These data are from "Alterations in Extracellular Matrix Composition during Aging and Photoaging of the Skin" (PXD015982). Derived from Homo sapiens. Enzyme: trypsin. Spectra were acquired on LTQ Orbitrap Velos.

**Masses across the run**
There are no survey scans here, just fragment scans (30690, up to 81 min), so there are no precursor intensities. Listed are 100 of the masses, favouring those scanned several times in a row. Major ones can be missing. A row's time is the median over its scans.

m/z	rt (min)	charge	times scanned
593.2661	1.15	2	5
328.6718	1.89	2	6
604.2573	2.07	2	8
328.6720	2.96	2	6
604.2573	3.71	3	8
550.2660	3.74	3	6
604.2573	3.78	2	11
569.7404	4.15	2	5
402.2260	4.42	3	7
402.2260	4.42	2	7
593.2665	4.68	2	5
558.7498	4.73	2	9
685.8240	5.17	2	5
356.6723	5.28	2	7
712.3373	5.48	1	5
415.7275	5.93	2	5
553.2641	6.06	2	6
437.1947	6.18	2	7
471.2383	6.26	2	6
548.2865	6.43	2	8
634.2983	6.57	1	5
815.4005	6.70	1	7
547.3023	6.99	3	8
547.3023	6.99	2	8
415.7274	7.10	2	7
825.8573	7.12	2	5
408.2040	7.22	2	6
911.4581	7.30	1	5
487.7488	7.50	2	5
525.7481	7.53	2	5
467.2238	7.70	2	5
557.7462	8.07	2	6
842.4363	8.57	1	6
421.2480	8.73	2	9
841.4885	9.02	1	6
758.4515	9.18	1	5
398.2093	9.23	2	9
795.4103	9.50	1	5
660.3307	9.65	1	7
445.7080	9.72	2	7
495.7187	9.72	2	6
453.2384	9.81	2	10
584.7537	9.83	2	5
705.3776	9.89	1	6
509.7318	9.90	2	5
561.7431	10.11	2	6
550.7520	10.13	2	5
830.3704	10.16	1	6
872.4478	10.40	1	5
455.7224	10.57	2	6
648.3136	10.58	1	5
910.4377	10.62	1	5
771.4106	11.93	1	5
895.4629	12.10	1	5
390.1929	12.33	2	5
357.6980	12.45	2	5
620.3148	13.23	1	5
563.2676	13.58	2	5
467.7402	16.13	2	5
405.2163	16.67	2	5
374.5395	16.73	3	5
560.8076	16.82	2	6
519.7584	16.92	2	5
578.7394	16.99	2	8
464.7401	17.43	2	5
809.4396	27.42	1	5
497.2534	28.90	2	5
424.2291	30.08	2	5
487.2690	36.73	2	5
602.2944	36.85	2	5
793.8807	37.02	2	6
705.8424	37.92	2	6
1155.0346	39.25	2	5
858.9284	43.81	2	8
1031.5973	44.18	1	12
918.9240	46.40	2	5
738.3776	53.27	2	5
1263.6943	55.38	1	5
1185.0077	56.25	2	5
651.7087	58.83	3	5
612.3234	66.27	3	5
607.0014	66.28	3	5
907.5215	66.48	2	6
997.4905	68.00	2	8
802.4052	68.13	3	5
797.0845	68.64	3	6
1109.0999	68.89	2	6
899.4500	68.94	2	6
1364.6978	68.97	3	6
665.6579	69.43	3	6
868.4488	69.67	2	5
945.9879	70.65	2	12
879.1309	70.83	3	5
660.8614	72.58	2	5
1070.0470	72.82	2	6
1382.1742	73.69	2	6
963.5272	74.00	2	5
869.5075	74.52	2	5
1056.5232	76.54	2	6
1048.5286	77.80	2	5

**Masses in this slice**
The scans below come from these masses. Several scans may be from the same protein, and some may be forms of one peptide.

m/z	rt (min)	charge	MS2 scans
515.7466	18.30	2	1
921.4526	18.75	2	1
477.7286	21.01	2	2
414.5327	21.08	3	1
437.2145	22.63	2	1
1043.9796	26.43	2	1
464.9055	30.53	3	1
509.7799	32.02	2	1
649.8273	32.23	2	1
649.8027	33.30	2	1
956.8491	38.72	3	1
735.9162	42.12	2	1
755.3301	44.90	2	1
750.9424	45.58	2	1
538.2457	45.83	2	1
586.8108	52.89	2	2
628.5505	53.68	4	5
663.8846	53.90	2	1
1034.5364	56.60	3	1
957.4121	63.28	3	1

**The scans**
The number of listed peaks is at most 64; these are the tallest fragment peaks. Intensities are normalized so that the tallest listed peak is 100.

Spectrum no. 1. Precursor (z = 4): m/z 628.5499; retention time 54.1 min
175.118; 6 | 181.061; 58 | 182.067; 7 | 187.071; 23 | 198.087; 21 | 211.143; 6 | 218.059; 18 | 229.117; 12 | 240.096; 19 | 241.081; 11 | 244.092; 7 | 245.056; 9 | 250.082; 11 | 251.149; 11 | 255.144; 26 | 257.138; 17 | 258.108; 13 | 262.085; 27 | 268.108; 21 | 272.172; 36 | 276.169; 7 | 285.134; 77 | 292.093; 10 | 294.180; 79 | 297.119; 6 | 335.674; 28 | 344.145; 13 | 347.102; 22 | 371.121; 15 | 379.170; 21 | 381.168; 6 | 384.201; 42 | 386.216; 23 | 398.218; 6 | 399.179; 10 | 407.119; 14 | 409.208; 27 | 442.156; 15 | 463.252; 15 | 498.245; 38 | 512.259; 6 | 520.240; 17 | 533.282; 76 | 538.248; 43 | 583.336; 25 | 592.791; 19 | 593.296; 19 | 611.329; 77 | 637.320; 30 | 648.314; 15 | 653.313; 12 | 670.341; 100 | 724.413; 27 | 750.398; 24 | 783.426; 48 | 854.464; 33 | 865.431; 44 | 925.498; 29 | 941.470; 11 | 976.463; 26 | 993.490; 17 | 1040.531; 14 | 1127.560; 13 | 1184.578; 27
Explained peaks:
670.34,y5
285.13,b2
611.33,b5
533.28,y4
783.43,y6
384.20,b3
498.25,b4
272.17,y2
854.46,y7
925.50,y8
335.67,y5(2+)
1184.58,y11
724.41,b6
255.14,y2-NH3
583.34,a5
386.22,y3
187.07,internal-GE
347.10,internal-C(cam)GE
240.10,internal-EQ-H2O
592.79,y11(2+)
593.30,y11(2+) isotope
218.06,internal-C(cam)G
257.14,a2
463.25,y8(2+)
648.31,y12-NH3(2+)
1040.53,y9
1127.56,y10
258.11,internal-EQ
653.31,y5-NH3
251.15,internal-LH
941.47,b8
399.18,internal-HFN
398.22,internal-LHF
512.26,y9-NH3(2+)
175.12,y1
Proposed peptide: FHVNLLC(cam)GEEQGSDAALHFNPR (0.99)
Protein: Galectin-7 (LGALS7, P47929)
Looks chimeric with: NM(ox)QDLVEDFK/2 at m/z 627.79, with b2 262.09, y2 294.18, y3 409.21, y4 538.25, y5 637.32, y6 750.40, y7 865.43, y8 993.49

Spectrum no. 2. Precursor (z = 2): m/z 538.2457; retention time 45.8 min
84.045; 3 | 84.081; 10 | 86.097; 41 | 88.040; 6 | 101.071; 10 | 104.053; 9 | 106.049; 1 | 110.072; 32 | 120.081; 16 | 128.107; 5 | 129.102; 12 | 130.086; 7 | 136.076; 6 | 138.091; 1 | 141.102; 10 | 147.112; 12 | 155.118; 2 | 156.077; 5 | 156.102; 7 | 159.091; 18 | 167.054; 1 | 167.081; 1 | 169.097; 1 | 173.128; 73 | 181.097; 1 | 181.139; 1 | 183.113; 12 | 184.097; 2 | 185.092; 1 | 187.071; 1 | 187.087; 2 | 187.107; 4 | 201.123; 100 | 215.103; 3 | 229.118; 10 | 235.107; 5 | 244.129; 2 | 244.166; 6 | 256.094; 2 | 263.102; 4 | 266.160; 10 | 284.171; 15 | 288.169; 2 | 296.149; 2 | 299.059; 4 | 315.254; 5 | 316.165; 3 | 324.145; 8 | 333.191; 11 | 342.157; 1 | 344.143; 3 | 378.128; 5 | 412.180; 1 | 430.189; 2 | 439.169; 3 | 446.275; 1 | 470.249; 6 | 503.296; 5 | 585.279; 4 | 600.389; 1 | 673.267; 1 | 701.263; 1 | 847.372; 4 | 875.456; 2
Explained peaks:
201.12,a2
86.10,imm L/I
110.07,imm H
159.09,imm W
120.08,imm F
284.17,y2
129.10,y1-H2O
147.11,y1
84.08,imm K-NH3
229.12,b2
266.16,y2-H2O
324.15,internal-WH
130.09,y1-NH3
88.04,a1
470.25,y3
235.11,internal-DF-CO
378.13,internal-DFD
847.37,y6
263.10,internal-DF
585.28,y4
439.17,internal-DWH
344.14,b3
296.15,internal-WH-CO
Proposed peptide: DLDFDWHK (0.99)
Protein: Isoform 3 of Dystonin (DST, Q03001-3) (or a close relative)

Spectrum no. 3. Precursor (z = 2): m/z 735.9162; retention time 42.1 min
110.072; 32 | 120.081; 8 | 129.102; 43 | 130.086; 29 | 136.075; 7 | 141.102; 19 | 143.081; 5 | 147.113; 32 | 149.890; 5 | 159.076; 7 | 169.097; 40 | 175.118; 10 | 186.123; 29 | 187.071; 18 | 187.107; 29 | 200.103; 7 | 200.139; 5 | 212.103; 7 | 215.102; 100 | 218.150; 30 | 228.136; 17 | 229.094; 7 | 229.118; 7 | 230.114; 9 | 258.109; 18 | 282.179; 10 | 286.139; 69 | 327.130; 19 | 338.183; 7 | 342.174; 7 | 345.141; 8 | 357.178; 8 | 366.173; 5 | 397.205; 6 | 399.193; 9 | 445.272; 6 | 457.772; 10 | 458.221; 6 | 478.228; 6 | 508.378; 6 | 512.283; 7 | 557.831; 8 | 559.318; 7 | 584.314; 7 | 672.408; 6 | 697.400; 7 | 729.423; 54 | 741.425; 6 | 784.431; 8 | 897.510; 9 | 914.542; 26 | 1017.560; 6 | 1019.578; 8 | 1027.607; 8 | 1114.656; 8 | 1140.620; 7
Explained peaks:
215.10,b2
286.14,b3
729.42,y7
129.10,y1-H2O
147.11,y1
218.15,y2
187.11,a2
130.09,y1-NH3
914.54,y8
187.07,internal-DA
258.11,internal-DAA
228.14,internal-LN
457.77,y8(2+)
897.51,y8-NH3
230.11,internal-AAS
1114.66,y10
345.14,internal-DAAS
557.83,y10(2+)
357.18,b4
229.09,internal-NN
159.08,internal-AS
212.10,internal-AAS-H2O
559.32,y5
342.17,internal-LNN
672.41,y6
445.27,y4
200.14,y2-H2O
143.08,internal-AA
Proposed peptide: VDAASLK(cam)GLNNLAK (0.90)
Protein: Decorin (DCN, P07585)

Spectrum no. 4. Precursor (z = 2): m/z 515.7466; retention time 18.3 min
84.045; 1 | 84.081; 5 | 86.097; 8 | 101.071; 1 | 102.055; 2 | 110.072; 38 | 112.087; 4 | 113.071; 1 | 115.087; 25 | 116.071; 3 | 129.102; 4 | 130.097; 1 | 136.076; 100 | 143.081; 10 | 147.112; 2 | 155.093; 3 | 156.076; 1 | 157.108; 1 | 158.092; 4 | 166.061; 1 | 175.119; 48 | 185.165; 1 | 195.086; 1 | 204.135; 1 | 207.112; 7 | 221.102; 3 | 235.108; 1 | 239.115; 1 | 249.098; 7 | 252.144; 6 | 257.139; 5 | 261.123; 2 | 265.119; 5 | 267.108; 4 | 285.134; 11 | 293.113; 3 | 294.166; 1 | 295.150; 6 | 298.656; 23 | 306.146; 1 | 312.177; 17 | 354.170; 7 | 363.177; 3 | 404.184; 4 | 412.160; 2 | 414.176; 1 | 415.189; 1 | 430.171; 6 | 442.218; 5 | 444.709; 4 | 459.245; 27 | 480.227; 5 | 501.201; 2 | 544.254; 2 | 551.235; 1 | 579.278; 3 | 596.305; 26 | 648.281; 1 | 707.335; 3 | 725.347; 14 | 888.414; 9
Explained peaks:
136.08,imm Y
175.12,y1
110.07,imm H
459.25,y3
596.31,y4
115.09,a2
298.66,y4(2+)
312.18,y2
725.35,y5
285.13,internal-HF
143.08,b2
888.41,y6
207.11,internal-AY-CO
354.17,y5-H2O(2+)
249.10,internal-EH-H2O
295.15,y2-NH3
430.17,internal-YEH
265.12,internal-YE-CO
442.22,y3-NH3
257.14,internal-HF-CO
480.23,y7(2+)
112.09,imm R-NH3
158.09,y1-NH3
444.71,y6(2+)
267.11,internal-EH
579.28,y4-NH3
293.11,internal-YE
363.18,y5(2+)
707.34,y5-H2O
102.06,imm E
412.16,internal-YEH-H2O
294.17,y2-H2O
306.15,b3
414.18,internal-EHF
551.24,internal-EHFH
157.11,y1-H2O
84.05,imm E-H2O
239.12,internal-EH-CO
235.11,internal-AY
Proposed peptide: AAYEHFHR (0.99)
Protein: Periplakin (PPL, O60437)

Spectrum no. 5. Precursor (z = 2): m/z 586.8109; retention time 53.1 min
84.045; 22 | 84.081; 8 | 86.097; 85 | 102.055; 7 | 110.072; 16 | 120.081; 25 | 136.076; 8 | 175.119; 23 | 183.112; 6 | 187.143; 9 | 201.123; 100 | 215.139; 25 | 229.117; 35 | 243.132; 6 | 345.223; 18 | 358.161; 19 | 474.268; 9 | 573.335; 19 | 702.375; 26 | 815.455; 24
Explained peaks:
201.12,a2
86.10,imm L/I
229.12,b2
702.38,y6
215.14,internal-LE-CO
815.46,y7
175.12,y1
84.05,imm E-H2O
573.34,y5
358.16,b3
345.22,y3
474.27,y4
102.06,imm E
243.13,internal-LE
Proposed peptide: DLEIEVEGLR (0.99)
Protein: Keratin, type I cytoskeletal 23 (KRT23, Q9C075) (or a close relative)

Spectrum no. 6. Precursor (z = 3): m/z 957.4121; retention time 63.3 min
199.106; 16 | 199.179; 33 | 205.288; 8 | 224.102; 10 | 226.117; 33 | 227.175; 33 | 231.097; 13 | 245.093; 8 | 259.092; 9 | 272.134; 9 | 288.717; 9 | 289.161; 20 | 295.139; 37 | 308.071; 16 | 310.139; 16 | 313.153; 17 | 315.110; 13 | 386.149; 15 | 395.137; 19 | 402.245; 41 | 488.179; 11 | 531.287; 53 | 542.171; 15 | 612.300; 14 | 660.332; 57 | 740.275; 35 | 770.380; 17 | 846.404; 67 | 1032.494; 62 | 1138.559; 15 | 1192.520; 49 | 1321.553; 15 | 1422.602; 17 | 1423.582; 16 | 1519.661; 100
Explained peaks:
1519.66,y11
846.40,y6
1032.49,y7
660.33,y5
531.29,y4
1192.52,y8
402.25,y3
295.14,internal-PQS-H2O
740.28,b6
226.12,internal-PQ
289.16,y2
395.14,b3
313.15,internal-PQS
1422.60,y10
199.11,internal-PT
308.07,internal-C(cam)M(ox)
542.17,b4
1321.55,y9
612.30,internal-PQSLGE
231.10,internal-TE
488.18,internal-PTEC(cam)
272.13,y2-NH3
259.09,internal-EE
245.09,internal-M(ox)P
Proposed peptide: YAC(cam)M(ox)PTPQSLGEPTEC(cam)WWEEINR (0.95)
Protein: Dermatopontin (DPT, Q07507)

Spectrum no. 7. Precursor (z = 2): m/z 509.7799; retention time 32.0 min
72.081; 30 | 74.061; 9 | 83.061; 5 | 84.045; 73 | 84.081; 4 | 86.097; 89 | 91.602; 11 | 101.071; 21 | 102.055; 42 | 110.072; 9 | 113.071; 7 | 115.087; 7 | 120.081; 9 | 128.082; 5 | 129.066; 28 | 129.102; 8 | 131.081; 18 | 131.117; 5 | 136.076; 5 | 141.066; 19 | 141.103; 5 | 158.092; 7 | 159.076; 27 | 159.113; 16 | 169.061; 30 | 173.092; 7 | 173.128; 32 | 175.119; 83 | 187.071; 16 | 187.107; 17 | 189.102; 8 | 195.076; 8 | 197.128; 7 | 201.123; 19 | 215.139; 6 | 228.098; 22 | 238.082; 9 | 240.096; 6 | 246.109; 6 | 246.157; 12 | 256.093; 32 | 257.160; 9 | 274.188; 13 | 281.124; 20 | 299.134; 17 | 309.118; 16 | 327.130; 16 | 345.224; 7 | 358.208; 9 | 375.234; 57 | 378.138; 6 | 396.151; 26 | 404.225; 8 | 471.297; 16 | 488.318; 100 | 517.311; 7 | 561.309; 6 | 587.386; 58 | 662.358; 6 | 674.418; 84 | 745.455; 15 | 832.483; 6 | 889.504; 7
Explained peaks:
488.32,y4
86.10,imm L/I
674.42,y6
175.12,y1
84.05,imm E-H2O
587.39,y5
375.23,y3
102.06,a1
256.09,b3-H2O
173.13,internal-TV-CO
169.06,b2-H2O
72.08,imm V
159.08,a2
201.12,internal-TV
187.11,internal-SV
471.30,y4-NH3
187.07,b2
159.11,internal-SV-CO
327.13,b4-H2O
745.46,y7
274.19,y2
257.16,y2-NH3
358.21,y3-NH3
74.06,imm T
158.09,y1-NH3
889.50,y9
197.13,internal-LT-H2O
832.48,y8
215.14,internal-LT
246.11,a3
Proposed peptide: EGSASVLTVR (0.99)
Protein: Collagen alpha-1(VII) chain (COL7A1, Q02388)

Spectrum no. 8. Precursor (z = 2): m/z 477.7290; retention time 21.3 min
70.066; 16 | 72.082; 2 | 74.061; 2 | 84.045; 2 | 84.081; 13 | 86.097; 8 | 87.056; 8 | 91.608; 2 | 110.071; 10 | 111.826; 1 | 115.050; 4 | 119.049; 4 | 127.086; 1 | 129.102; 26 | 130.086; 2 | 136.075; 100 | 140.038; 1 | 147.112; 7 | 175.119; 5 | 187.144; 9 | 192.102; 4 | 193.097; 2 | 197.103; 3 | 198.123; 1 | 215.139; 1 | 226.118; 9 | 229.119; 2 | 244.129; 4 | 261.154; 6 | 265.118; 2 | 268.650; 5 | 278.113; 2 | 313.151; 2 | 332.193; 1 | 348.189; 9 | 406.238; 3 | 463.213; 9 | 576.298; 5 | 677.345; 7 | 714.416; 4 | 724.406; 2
Explained peaks:
136.08,imm Y
129.10,y1-H2O
84.08,imm K-NH3
348.19,y3
463.21,y4
187.14,internal-TL-CO
86.10,imm L/I
87.06,a2
677.35,y6
147.11,y1
261.15,y2
576.30,y5
244.13,y2-NH3
115.05,b2
130.09,y1-NH3
229.12,internal-LD
265.12,internal-YT
278.11,b3
74.06,imm T
215.14,internal-TL
Proposed peptide: GGYTLDSNK (0.99)
Protein: Desmocollin-1 (DSC1, Q08554)

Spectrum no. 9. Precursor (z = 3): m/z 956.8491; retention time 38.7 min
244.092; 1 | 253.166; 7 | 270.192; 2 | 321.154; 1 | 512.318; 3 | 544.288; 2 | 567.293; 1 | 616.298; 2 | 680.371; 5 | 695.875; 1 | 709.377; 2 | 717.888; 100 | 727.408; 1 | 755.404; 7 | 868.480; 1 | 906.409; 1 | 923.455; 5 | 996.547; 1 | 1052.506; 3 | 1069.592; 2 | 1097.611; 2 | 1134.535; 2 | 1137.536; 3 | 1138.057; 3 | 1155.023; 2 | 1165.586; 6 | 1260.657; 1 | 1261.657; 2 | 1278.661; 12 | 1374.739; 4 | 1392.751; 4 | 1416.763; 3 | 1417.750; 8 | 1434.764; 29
Explained peaks: no assignments
Proposed peptide: no reliable match

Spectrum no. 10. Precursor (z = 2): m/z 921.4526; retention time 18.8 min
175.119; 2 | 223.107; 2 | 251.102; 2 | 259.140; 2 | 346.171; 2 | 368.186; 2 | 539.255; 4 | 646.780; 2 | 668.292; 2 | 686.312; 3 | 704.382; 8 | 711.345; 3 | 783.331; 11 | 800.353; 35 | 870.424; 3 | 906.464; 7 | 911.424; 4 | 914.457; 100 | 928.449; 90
Explained peaks:
914.46,b9
928.45,y6
911.42,y6-NH3
668.29,y4
175.12,y1
Proposed peptide: IHGGAHLNNFLFWC(cam)R (0.35)
Protein: E3 SUMO-protein ligase ZNF451 (ZNF451, Q9Y4E5), if the peptide is right

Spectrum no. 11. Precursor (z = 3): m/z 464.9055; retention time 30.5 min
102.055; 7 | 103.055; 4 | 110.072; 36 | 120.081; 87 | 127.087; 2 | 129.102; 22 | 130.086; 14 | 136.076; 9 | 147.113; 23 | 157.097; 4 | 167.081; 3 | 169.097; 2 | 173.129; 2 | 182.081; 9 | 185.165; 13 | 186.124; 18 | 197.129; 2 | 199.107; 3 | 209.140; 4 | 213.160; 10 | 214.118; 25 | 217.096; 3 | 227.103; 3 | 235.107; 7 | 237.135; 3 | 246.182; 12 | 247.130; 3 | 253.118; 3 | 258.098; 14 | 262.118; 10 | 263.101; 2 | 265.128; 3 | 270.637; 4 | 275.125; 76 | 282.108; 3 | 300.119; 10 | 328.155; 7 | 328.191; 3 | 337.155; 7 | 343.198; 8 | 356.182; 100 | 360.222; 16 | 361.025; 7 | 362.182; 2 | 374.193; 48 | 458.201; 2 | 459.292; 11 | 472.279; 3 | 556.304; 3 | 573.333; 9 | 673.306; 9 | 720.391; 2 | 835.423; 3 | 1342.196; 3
Explained peaks:
356.18,b3-H2O
120.08,imm F
275.13,b2
374.19,b3
110.07,imm H
214.12,internal-NV
147.11,y1
129.10,y1-H2O
186.12,internal-NV-CO
360.22,y3
130.09,y1-NH3
246.18,y2
459.29,y4
300.12,internal-PSD
262.12,internal-FN
573.33,y5
673.31,b6
343.20,y3-NH3
337.16,b6(2+)
328.16,b6-H2O(2+)
235.11,internal-DF-CO
209.14,internal-HV-CO
270.64,b5-H2O(2+)
835.42,y7
237.14,internal-HV
247.13,a2
556.30,y5-NH3
282.11,internal-PSD-H2O
197.13,internal-VP
720.39,y6
263.10,internal-DF
Proposed peptide: HHVPSDFNVNVK (0.99)
Protein: Keratin, type I cytoskeletal 23 (KRT23, Q9C075) (or a close relative)

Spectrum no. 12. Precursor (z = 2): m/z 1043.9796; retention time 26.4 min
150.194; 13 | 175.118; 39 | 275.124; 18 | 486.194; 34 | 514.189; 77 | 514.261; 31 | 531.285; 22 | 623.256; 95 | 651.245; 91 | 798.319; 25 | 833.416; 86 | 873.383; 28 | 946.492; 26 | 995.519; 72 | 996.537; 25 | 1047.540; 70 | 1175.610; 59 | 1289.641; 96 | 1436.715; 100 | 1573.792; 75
Explained peaks:
1436.72,y14
1289.64,y13
623.26,a6
651.25,b6
833.42,y9
514.19,b5
1573.79,y15
1047.54,y11
1175.61,y12
175.12,y1
486.19,a5
514.26,y5-NH3
946.49,y10
798.32,b7
531.29,y5
275.12,internal-HH
Proposed peptide: SSSDHHFNQTIGSASPSTAR (0.90)
Protein: Desmoglein-1 (DSG1, Q02413)

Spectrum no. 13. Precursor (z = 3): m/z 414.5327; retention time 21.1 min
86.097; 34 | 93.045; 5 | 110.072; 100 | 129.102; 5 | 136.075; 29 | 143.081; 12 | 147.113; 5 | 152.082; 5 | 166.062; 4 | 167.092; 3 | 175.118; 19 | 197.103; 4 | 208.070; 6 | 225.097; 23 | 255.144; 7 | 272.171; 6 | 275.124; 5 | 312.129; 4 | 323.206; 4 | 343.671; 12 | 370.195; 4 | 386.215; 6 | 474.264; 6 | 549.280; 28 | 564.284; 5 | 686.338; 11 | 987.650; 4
Explained peaks:
110.07,imm H
86.10,imm L/I
136.08,imm Y
549.28,y4
225.10,b2
175.12,y1
343.67,y5(2+)
686.34,y5
255.14,y2-NH3
272.17,y2
386.22,y3
312.13,b3
197.10,a2
Proposed peptide: SHSMIHYNPR (0.99)
Protein: Olfactomedin-like protein 1 (OLFML1, Q6UWY5)

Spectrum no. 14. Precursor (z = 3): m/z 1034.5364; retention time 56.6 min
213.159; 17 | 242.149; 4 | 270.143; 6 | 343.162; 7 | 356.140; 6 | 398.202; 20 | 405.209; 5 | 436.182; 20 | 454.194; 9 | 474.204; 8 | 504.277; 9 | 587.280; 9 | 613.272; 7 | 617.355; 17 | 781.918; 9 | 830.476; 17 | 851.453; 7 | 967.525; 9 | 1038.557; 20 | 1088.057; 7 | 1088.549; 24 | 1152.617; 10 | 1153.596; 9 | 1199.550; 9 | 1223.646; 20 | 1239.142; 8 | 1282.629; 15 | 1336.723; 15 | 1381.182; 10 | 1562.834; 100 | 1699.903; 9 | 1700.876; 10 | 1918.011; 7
Explained peaks:
1562.83,y14
1223.65,y11
1038.56,y9
213.16,b2
830.48,y7
617.36,y5
1336.72,y12
1381.18,y26(2+)
1152.62,y10
781.92,y14(2+)
504.28,y4
967.53,y8
1699.90,y15
474.20,internal-PTSGM
343.16,internal-PTSG
1088.06,y20(2+)
356.14,internal-SMH
405.21,y3
242.15,internal-IQ
Proposed peptide: VIQPTSGMIGSLSMHPELANAHNVIVTER (0.99)
Protein: Desmoglein-1 (DSG1, Q02413)

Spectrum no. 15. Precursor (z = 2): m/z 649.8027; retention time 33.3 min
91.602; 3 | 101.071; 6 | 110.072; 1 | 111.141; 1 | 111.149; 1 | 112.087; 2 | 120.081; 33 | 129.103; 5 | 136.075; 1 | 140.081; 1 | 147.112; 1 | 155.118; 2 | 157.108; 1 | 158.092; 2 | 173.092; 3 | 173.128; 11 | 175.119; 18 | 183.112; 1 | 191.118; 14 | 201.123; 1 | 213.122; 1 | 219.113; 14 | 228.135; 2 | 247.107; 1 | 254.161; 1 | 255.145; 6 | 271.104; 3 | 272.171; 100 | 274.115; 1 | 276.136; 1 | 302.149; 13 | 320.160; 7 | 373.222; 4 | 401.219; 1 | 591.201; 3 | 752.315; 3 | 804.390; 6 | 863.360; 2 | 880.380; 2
Explained peaks:
272.17,y2
120.08,imm F
175.12,y1
219.11,b2
191.12,a2
302.15,b3-H2O
173.13,internal-TV-CO
320.16,b3
255.15,y2-NH3
101.07,imm Q
752.32,y6
173.09,internal-AT
880.38,y7
158.09,y1-NH3
228.14,internal-VQ
863.36,y7-NH3
112.09,imm R-NH3
254.16,y2-H2O
401.22,b4-H2O
183.11,internal-TV-H2O
136.08,imm Y
201.12,internal-TV
157.11,y1-H2O
Proposed peptide: FATVQYSDDPR (0.99)
Protein: Collagen alpha-1(VII) chain (COL7A1, Q02388)

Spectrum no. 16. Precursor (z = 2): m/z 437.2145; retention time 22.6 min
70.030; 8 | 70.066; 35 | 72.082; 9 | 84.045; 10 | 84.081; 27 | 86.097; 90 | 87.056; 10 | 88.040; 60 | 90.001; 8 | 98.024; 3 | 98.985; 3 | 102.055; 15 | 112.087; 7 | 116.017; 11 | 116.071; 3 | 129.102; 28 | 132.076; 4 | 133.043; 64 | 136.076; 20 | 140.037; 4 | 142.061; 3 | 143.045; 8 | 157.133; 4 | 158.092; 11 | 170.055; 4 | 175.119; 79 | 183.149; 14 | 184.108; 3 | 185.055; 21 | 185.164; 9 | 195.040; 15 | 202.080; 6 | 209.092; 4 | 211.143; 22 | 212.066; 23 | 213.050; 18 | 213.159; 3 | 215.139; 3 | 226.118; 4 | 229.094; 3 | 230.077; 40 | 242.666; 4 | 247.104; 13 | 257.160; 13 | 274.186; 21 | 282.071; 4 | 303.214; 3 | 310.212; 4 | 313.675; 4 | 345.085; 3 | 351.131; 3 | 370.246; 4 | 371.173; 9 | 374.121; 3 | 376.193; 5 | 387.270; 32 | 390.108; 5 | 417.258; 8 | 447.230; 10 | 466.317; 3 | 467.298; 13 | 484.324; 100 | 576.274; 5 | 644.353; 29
Explained peaks:
484.32,y4
86.10,imm L/I
175.12,y1
133.04,imm C(cam)
88.04,a1
230.08,b2
70.07,imm P
387.27,y3
644.35,y5
212.07,b2-H2O
211.14,internal-PL
274.19,y2
213.05,b2-NH3
183.15,internal-PL-CO
257.16,y2-NH3
467.30,y4-NH3
158.09,y1-NH3
87.06,imm N
185.16,internal-LV-CO
72.08,imm V
371.17,internal-C(cam)PL
112.09,imm R-NH3
202.08,a2
390.11,b3
242.67,y4(2+)
370.25,y3-NH3
310.21,internal-PLV
213.16,internal-LV
Proposed peptide: DNC(cam)PLVR (0.99)
Protein: Cartilage oligomeric matrix protein (COMP, P49747)

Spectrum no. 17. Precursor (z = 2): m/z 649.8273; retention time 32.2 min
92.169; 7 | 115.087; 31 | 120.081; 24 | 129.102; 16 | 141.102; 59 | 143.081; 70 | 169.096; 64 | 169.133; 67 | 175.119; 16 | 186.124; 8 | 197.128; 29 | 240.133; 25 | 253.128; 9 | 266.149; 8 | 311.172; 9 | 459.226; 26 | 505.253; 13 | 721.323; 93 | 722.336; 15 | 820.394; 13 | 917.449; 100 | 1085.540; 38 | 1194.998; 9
Explained peaks:
917.45,y8
721.32,y6
143.08,b2
169.13,internal-PV-CO
169.10,internal-AP
141.10,internal-AP-CO
1085.54,y10
115.09,a2
197.13,internal-PV
459.23,y8(2+)
240.13,internal-AAP
175.12,y1
505.25,y4
820.39,y7
311.17,b4
266.15,internal-PAP
186.12,a3
Proposed peptide: AAAPAPVSEAVC(cam)R (0.99)
Protein: Calpastatin (CAST, P20810)

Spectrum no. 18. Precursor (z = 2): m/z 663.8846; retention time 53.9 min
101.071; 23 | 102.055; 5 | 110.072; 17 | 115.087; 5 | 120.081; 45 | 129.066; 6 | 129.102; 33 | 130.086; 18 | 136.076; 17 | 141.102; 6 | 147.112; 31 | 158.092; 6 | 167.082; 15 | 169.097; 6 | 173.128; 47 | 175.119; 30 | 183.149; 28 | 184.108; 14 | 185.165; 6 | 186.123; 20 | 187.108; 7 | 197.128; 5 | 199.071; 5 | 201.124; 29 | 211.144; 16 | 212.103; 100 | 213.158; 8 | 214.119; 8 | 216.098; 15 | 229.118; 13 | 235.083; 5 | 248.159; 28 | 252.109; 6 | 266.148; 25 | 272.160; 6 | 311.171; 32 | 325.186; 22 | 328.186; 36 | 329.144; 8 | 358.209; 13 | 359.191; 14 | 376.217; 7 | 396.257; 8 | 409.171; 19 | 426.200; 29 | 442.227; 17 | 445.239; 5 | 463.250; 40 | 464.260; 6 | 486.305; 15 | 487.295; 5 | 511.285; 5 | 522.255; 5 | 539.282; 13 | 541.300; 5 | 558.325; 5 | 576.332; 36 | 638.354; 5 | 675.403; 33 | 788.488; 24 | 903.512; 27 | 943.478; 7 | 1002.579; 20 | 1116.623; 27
Explained peaks:
463.25,y4
576.33,y5
328.19,internal-VDL
675.40,y6
129.10,y1-H2O
311.17,internal-PNV
147.11,y1
426.20,internal-PNVD
248.16,y2
183.15,a2
903.51,y8
1116.62,y10
788.49,y7
101.07,imm Q
325.19,b3
1002.58,y9
130.09,y1-NH3
442.23,internal-NVDL
211.14,b2
359.19,y3-NH3
358.21,y3-H2O
539.28,b5
329.14,internal-NVD
376.22,y3
558.33,y5-H2O
445.24,y4-H2O
511.29,a5
522.26,b5-NH3
Proposed peptide: LPNVDLVLSQTK (0.99)
Protein: Laminin subunit beta-3 (LAMB3, Q13751)

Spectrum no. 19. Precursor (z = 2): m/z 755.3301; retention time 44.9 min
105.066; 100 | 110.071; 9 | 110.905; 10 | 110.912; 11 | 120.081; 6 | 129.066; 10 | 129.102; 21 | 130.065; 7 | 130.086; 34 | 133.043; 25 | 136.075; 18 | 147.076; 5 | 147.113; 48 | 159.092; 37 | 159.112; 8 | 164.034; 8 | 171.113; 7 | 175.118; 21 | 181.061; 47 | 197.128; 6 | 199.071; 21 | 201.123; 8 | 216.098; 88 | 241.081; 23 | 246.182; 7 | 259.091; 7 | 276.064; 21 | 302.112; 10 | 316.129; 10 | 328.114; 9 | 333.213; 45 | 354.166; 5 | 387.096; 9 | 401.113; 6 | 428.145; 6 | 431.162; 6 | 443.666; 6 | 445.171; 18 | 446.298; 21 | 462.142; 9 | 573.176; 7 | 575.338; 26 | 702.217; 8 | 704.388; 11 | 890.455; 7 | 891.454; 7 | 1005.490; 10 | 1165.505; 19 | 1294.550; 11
Explained peaks:
216.10,b2
147.11,y1
333.21,y3
159.09,imm W
130.09,y1-NH3
575.34,y5
133.04,imm C(cam)
241.08,internal-EE-H2O
129.10,y1-H2O
446.30,y4
276.06,internal-C(cam)D
199.07,b2-NH3
1165.51,y9
445.17,internal-WEE
704.39,y6
1294.55,y10
1005.49,y8
302.11,internal-DW
316.13,internal-WE
328.11,b3-NH3
462.14,internal-C(cam)DW
201.12,internal-IS
891.45,y7 isotope
890.46,y7
246.18,y2
259.09,internal-EE
Proposed peptide: SQEC(cam)DWEEISVK (0.99)
Protein: Periplakin (PPL, O60437)

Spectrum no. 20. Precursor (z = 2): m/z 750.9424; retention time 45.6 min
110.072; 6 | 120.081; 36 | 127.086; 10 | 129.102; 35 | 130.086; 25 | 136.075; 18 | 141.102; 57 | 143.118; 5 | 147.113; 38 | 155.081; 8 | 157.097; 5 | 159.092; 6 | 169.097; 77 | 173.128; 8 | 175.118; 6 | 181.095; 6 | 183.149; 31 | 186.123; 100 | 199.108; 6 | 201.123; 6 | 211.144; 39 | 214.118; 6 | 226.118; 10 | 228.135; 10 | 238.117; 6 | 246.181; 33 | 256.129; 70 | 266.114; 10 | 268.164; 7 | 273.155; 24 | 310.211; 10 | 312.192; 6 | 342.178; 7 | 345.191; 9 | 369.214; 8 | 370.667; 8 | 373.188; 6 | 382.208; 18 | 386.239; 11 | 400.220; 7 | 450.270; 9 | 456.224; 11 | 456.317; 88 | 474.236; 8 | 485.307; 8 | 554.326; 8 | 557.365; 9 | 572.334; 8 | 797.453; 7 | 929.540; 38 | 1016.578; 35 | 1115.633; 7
Explained peaks:
456.32,y4
929.54,y9
147.11,y1
120.08,imm F
1016.58,y10
129.10,y1-H2O
246.18,y2
130.09,y1-NH3
386.24,b3
310.21,internal-PLV
226.12,internal-PGA
557.37,y5
173.13,a2
474.24,internal-PGAFT
369.21,b3-NH3
554.33,b5-H2O
572.33,b5
485.31,b4
797.45,b8
1115.63,y11
312.19,internal-TPL
373.19,internal-PGAF
201.12,b2
Proposed peptide: ISK(cam)VSPGAFTPLVK (0.90)
Protein: Decorin (DCN, P07585)

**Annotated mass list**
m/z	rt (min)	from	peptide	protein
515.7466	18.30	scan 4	AAYEHFHR	PPL
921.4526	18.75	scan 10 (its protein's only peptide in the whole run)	IHGGAHLNNFLFWC(cam)R (only a guess)	ZNF451, if the peptide is right (rests on one peptide)
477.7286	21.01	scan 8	GGYTLDSNK	DSC1
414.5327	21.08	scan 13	SHSMIHYNPR	OLFML1
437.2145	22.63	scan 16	DNC(cam)PLVR	COMP
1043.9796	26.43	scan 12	SSSDHHFNQTIGSASPSTAR	DSG1
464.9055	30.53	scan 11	HHVPSDFNVNVK	KRT23 (or a close relative)
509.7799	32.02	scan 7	EGSASVLTVR	COL7A1
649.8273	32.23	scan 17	AAAPAPVSEAVC(cam)R	CAST
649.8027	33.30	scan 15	FATVQYSDDPR	COL7A1
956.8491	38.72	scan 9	unassigned	-
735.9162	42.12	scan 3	VDAASLK(cam)GLNNLAK	DCN
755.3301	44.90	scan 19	SQEC(cam)DWEEISVK	PPL
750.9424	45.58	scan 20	ISK(cam)VSPGAFTPLVK	DCN
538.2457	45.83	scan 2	DLDFDWHK	DST (or a close relative)
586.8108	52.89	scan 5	DLEIEVEGLR	KRT23 (or a close relative)
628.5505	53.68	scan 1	FHVNLLC(cam)GEEQGSDAALHFNPR	LGALS7
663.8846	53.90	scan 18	LPNVDLVLSQTK	LAMB3
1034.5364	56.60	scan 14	VIQPTSGMIGSLSMHPELANAHNVIVTER	DSG1
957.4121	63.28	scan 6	YAC(cam)M(ox)PTPQSLGEPTEC(cam)WWEEINR	DPT

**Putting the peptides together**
- Scans 3 and 20: 2 peptides of Decorin (DCN, P07585). These scans cover residues 117-130 and 236-249 of its 359 residues.
- Scans 4 and 19: 2 peptides of Periplakin (PPL, O60437). These scans cover residues 730-737 and 1690-1701 of its 1756 residues.
- Scans 5 and 11: 2 peptides of Keratin, type I cytoskeletal 23 (KRT23, Q9C075). These scans cover residues 170-179 and 217-228 of its 422 residues.
- Scans 7 and 15: 2 peptides of Collagen alpha-1(VII) chain (COL7A1, Q02388). These scans cover residues 79-89 and 583-592 of its 2944 residues.
- Scans 12 and 14: 2 peptides of Desmoglein-1 (DSG1, Q02413). These scans cover residues 926-954 and 1017-1036 of its 1049 residues.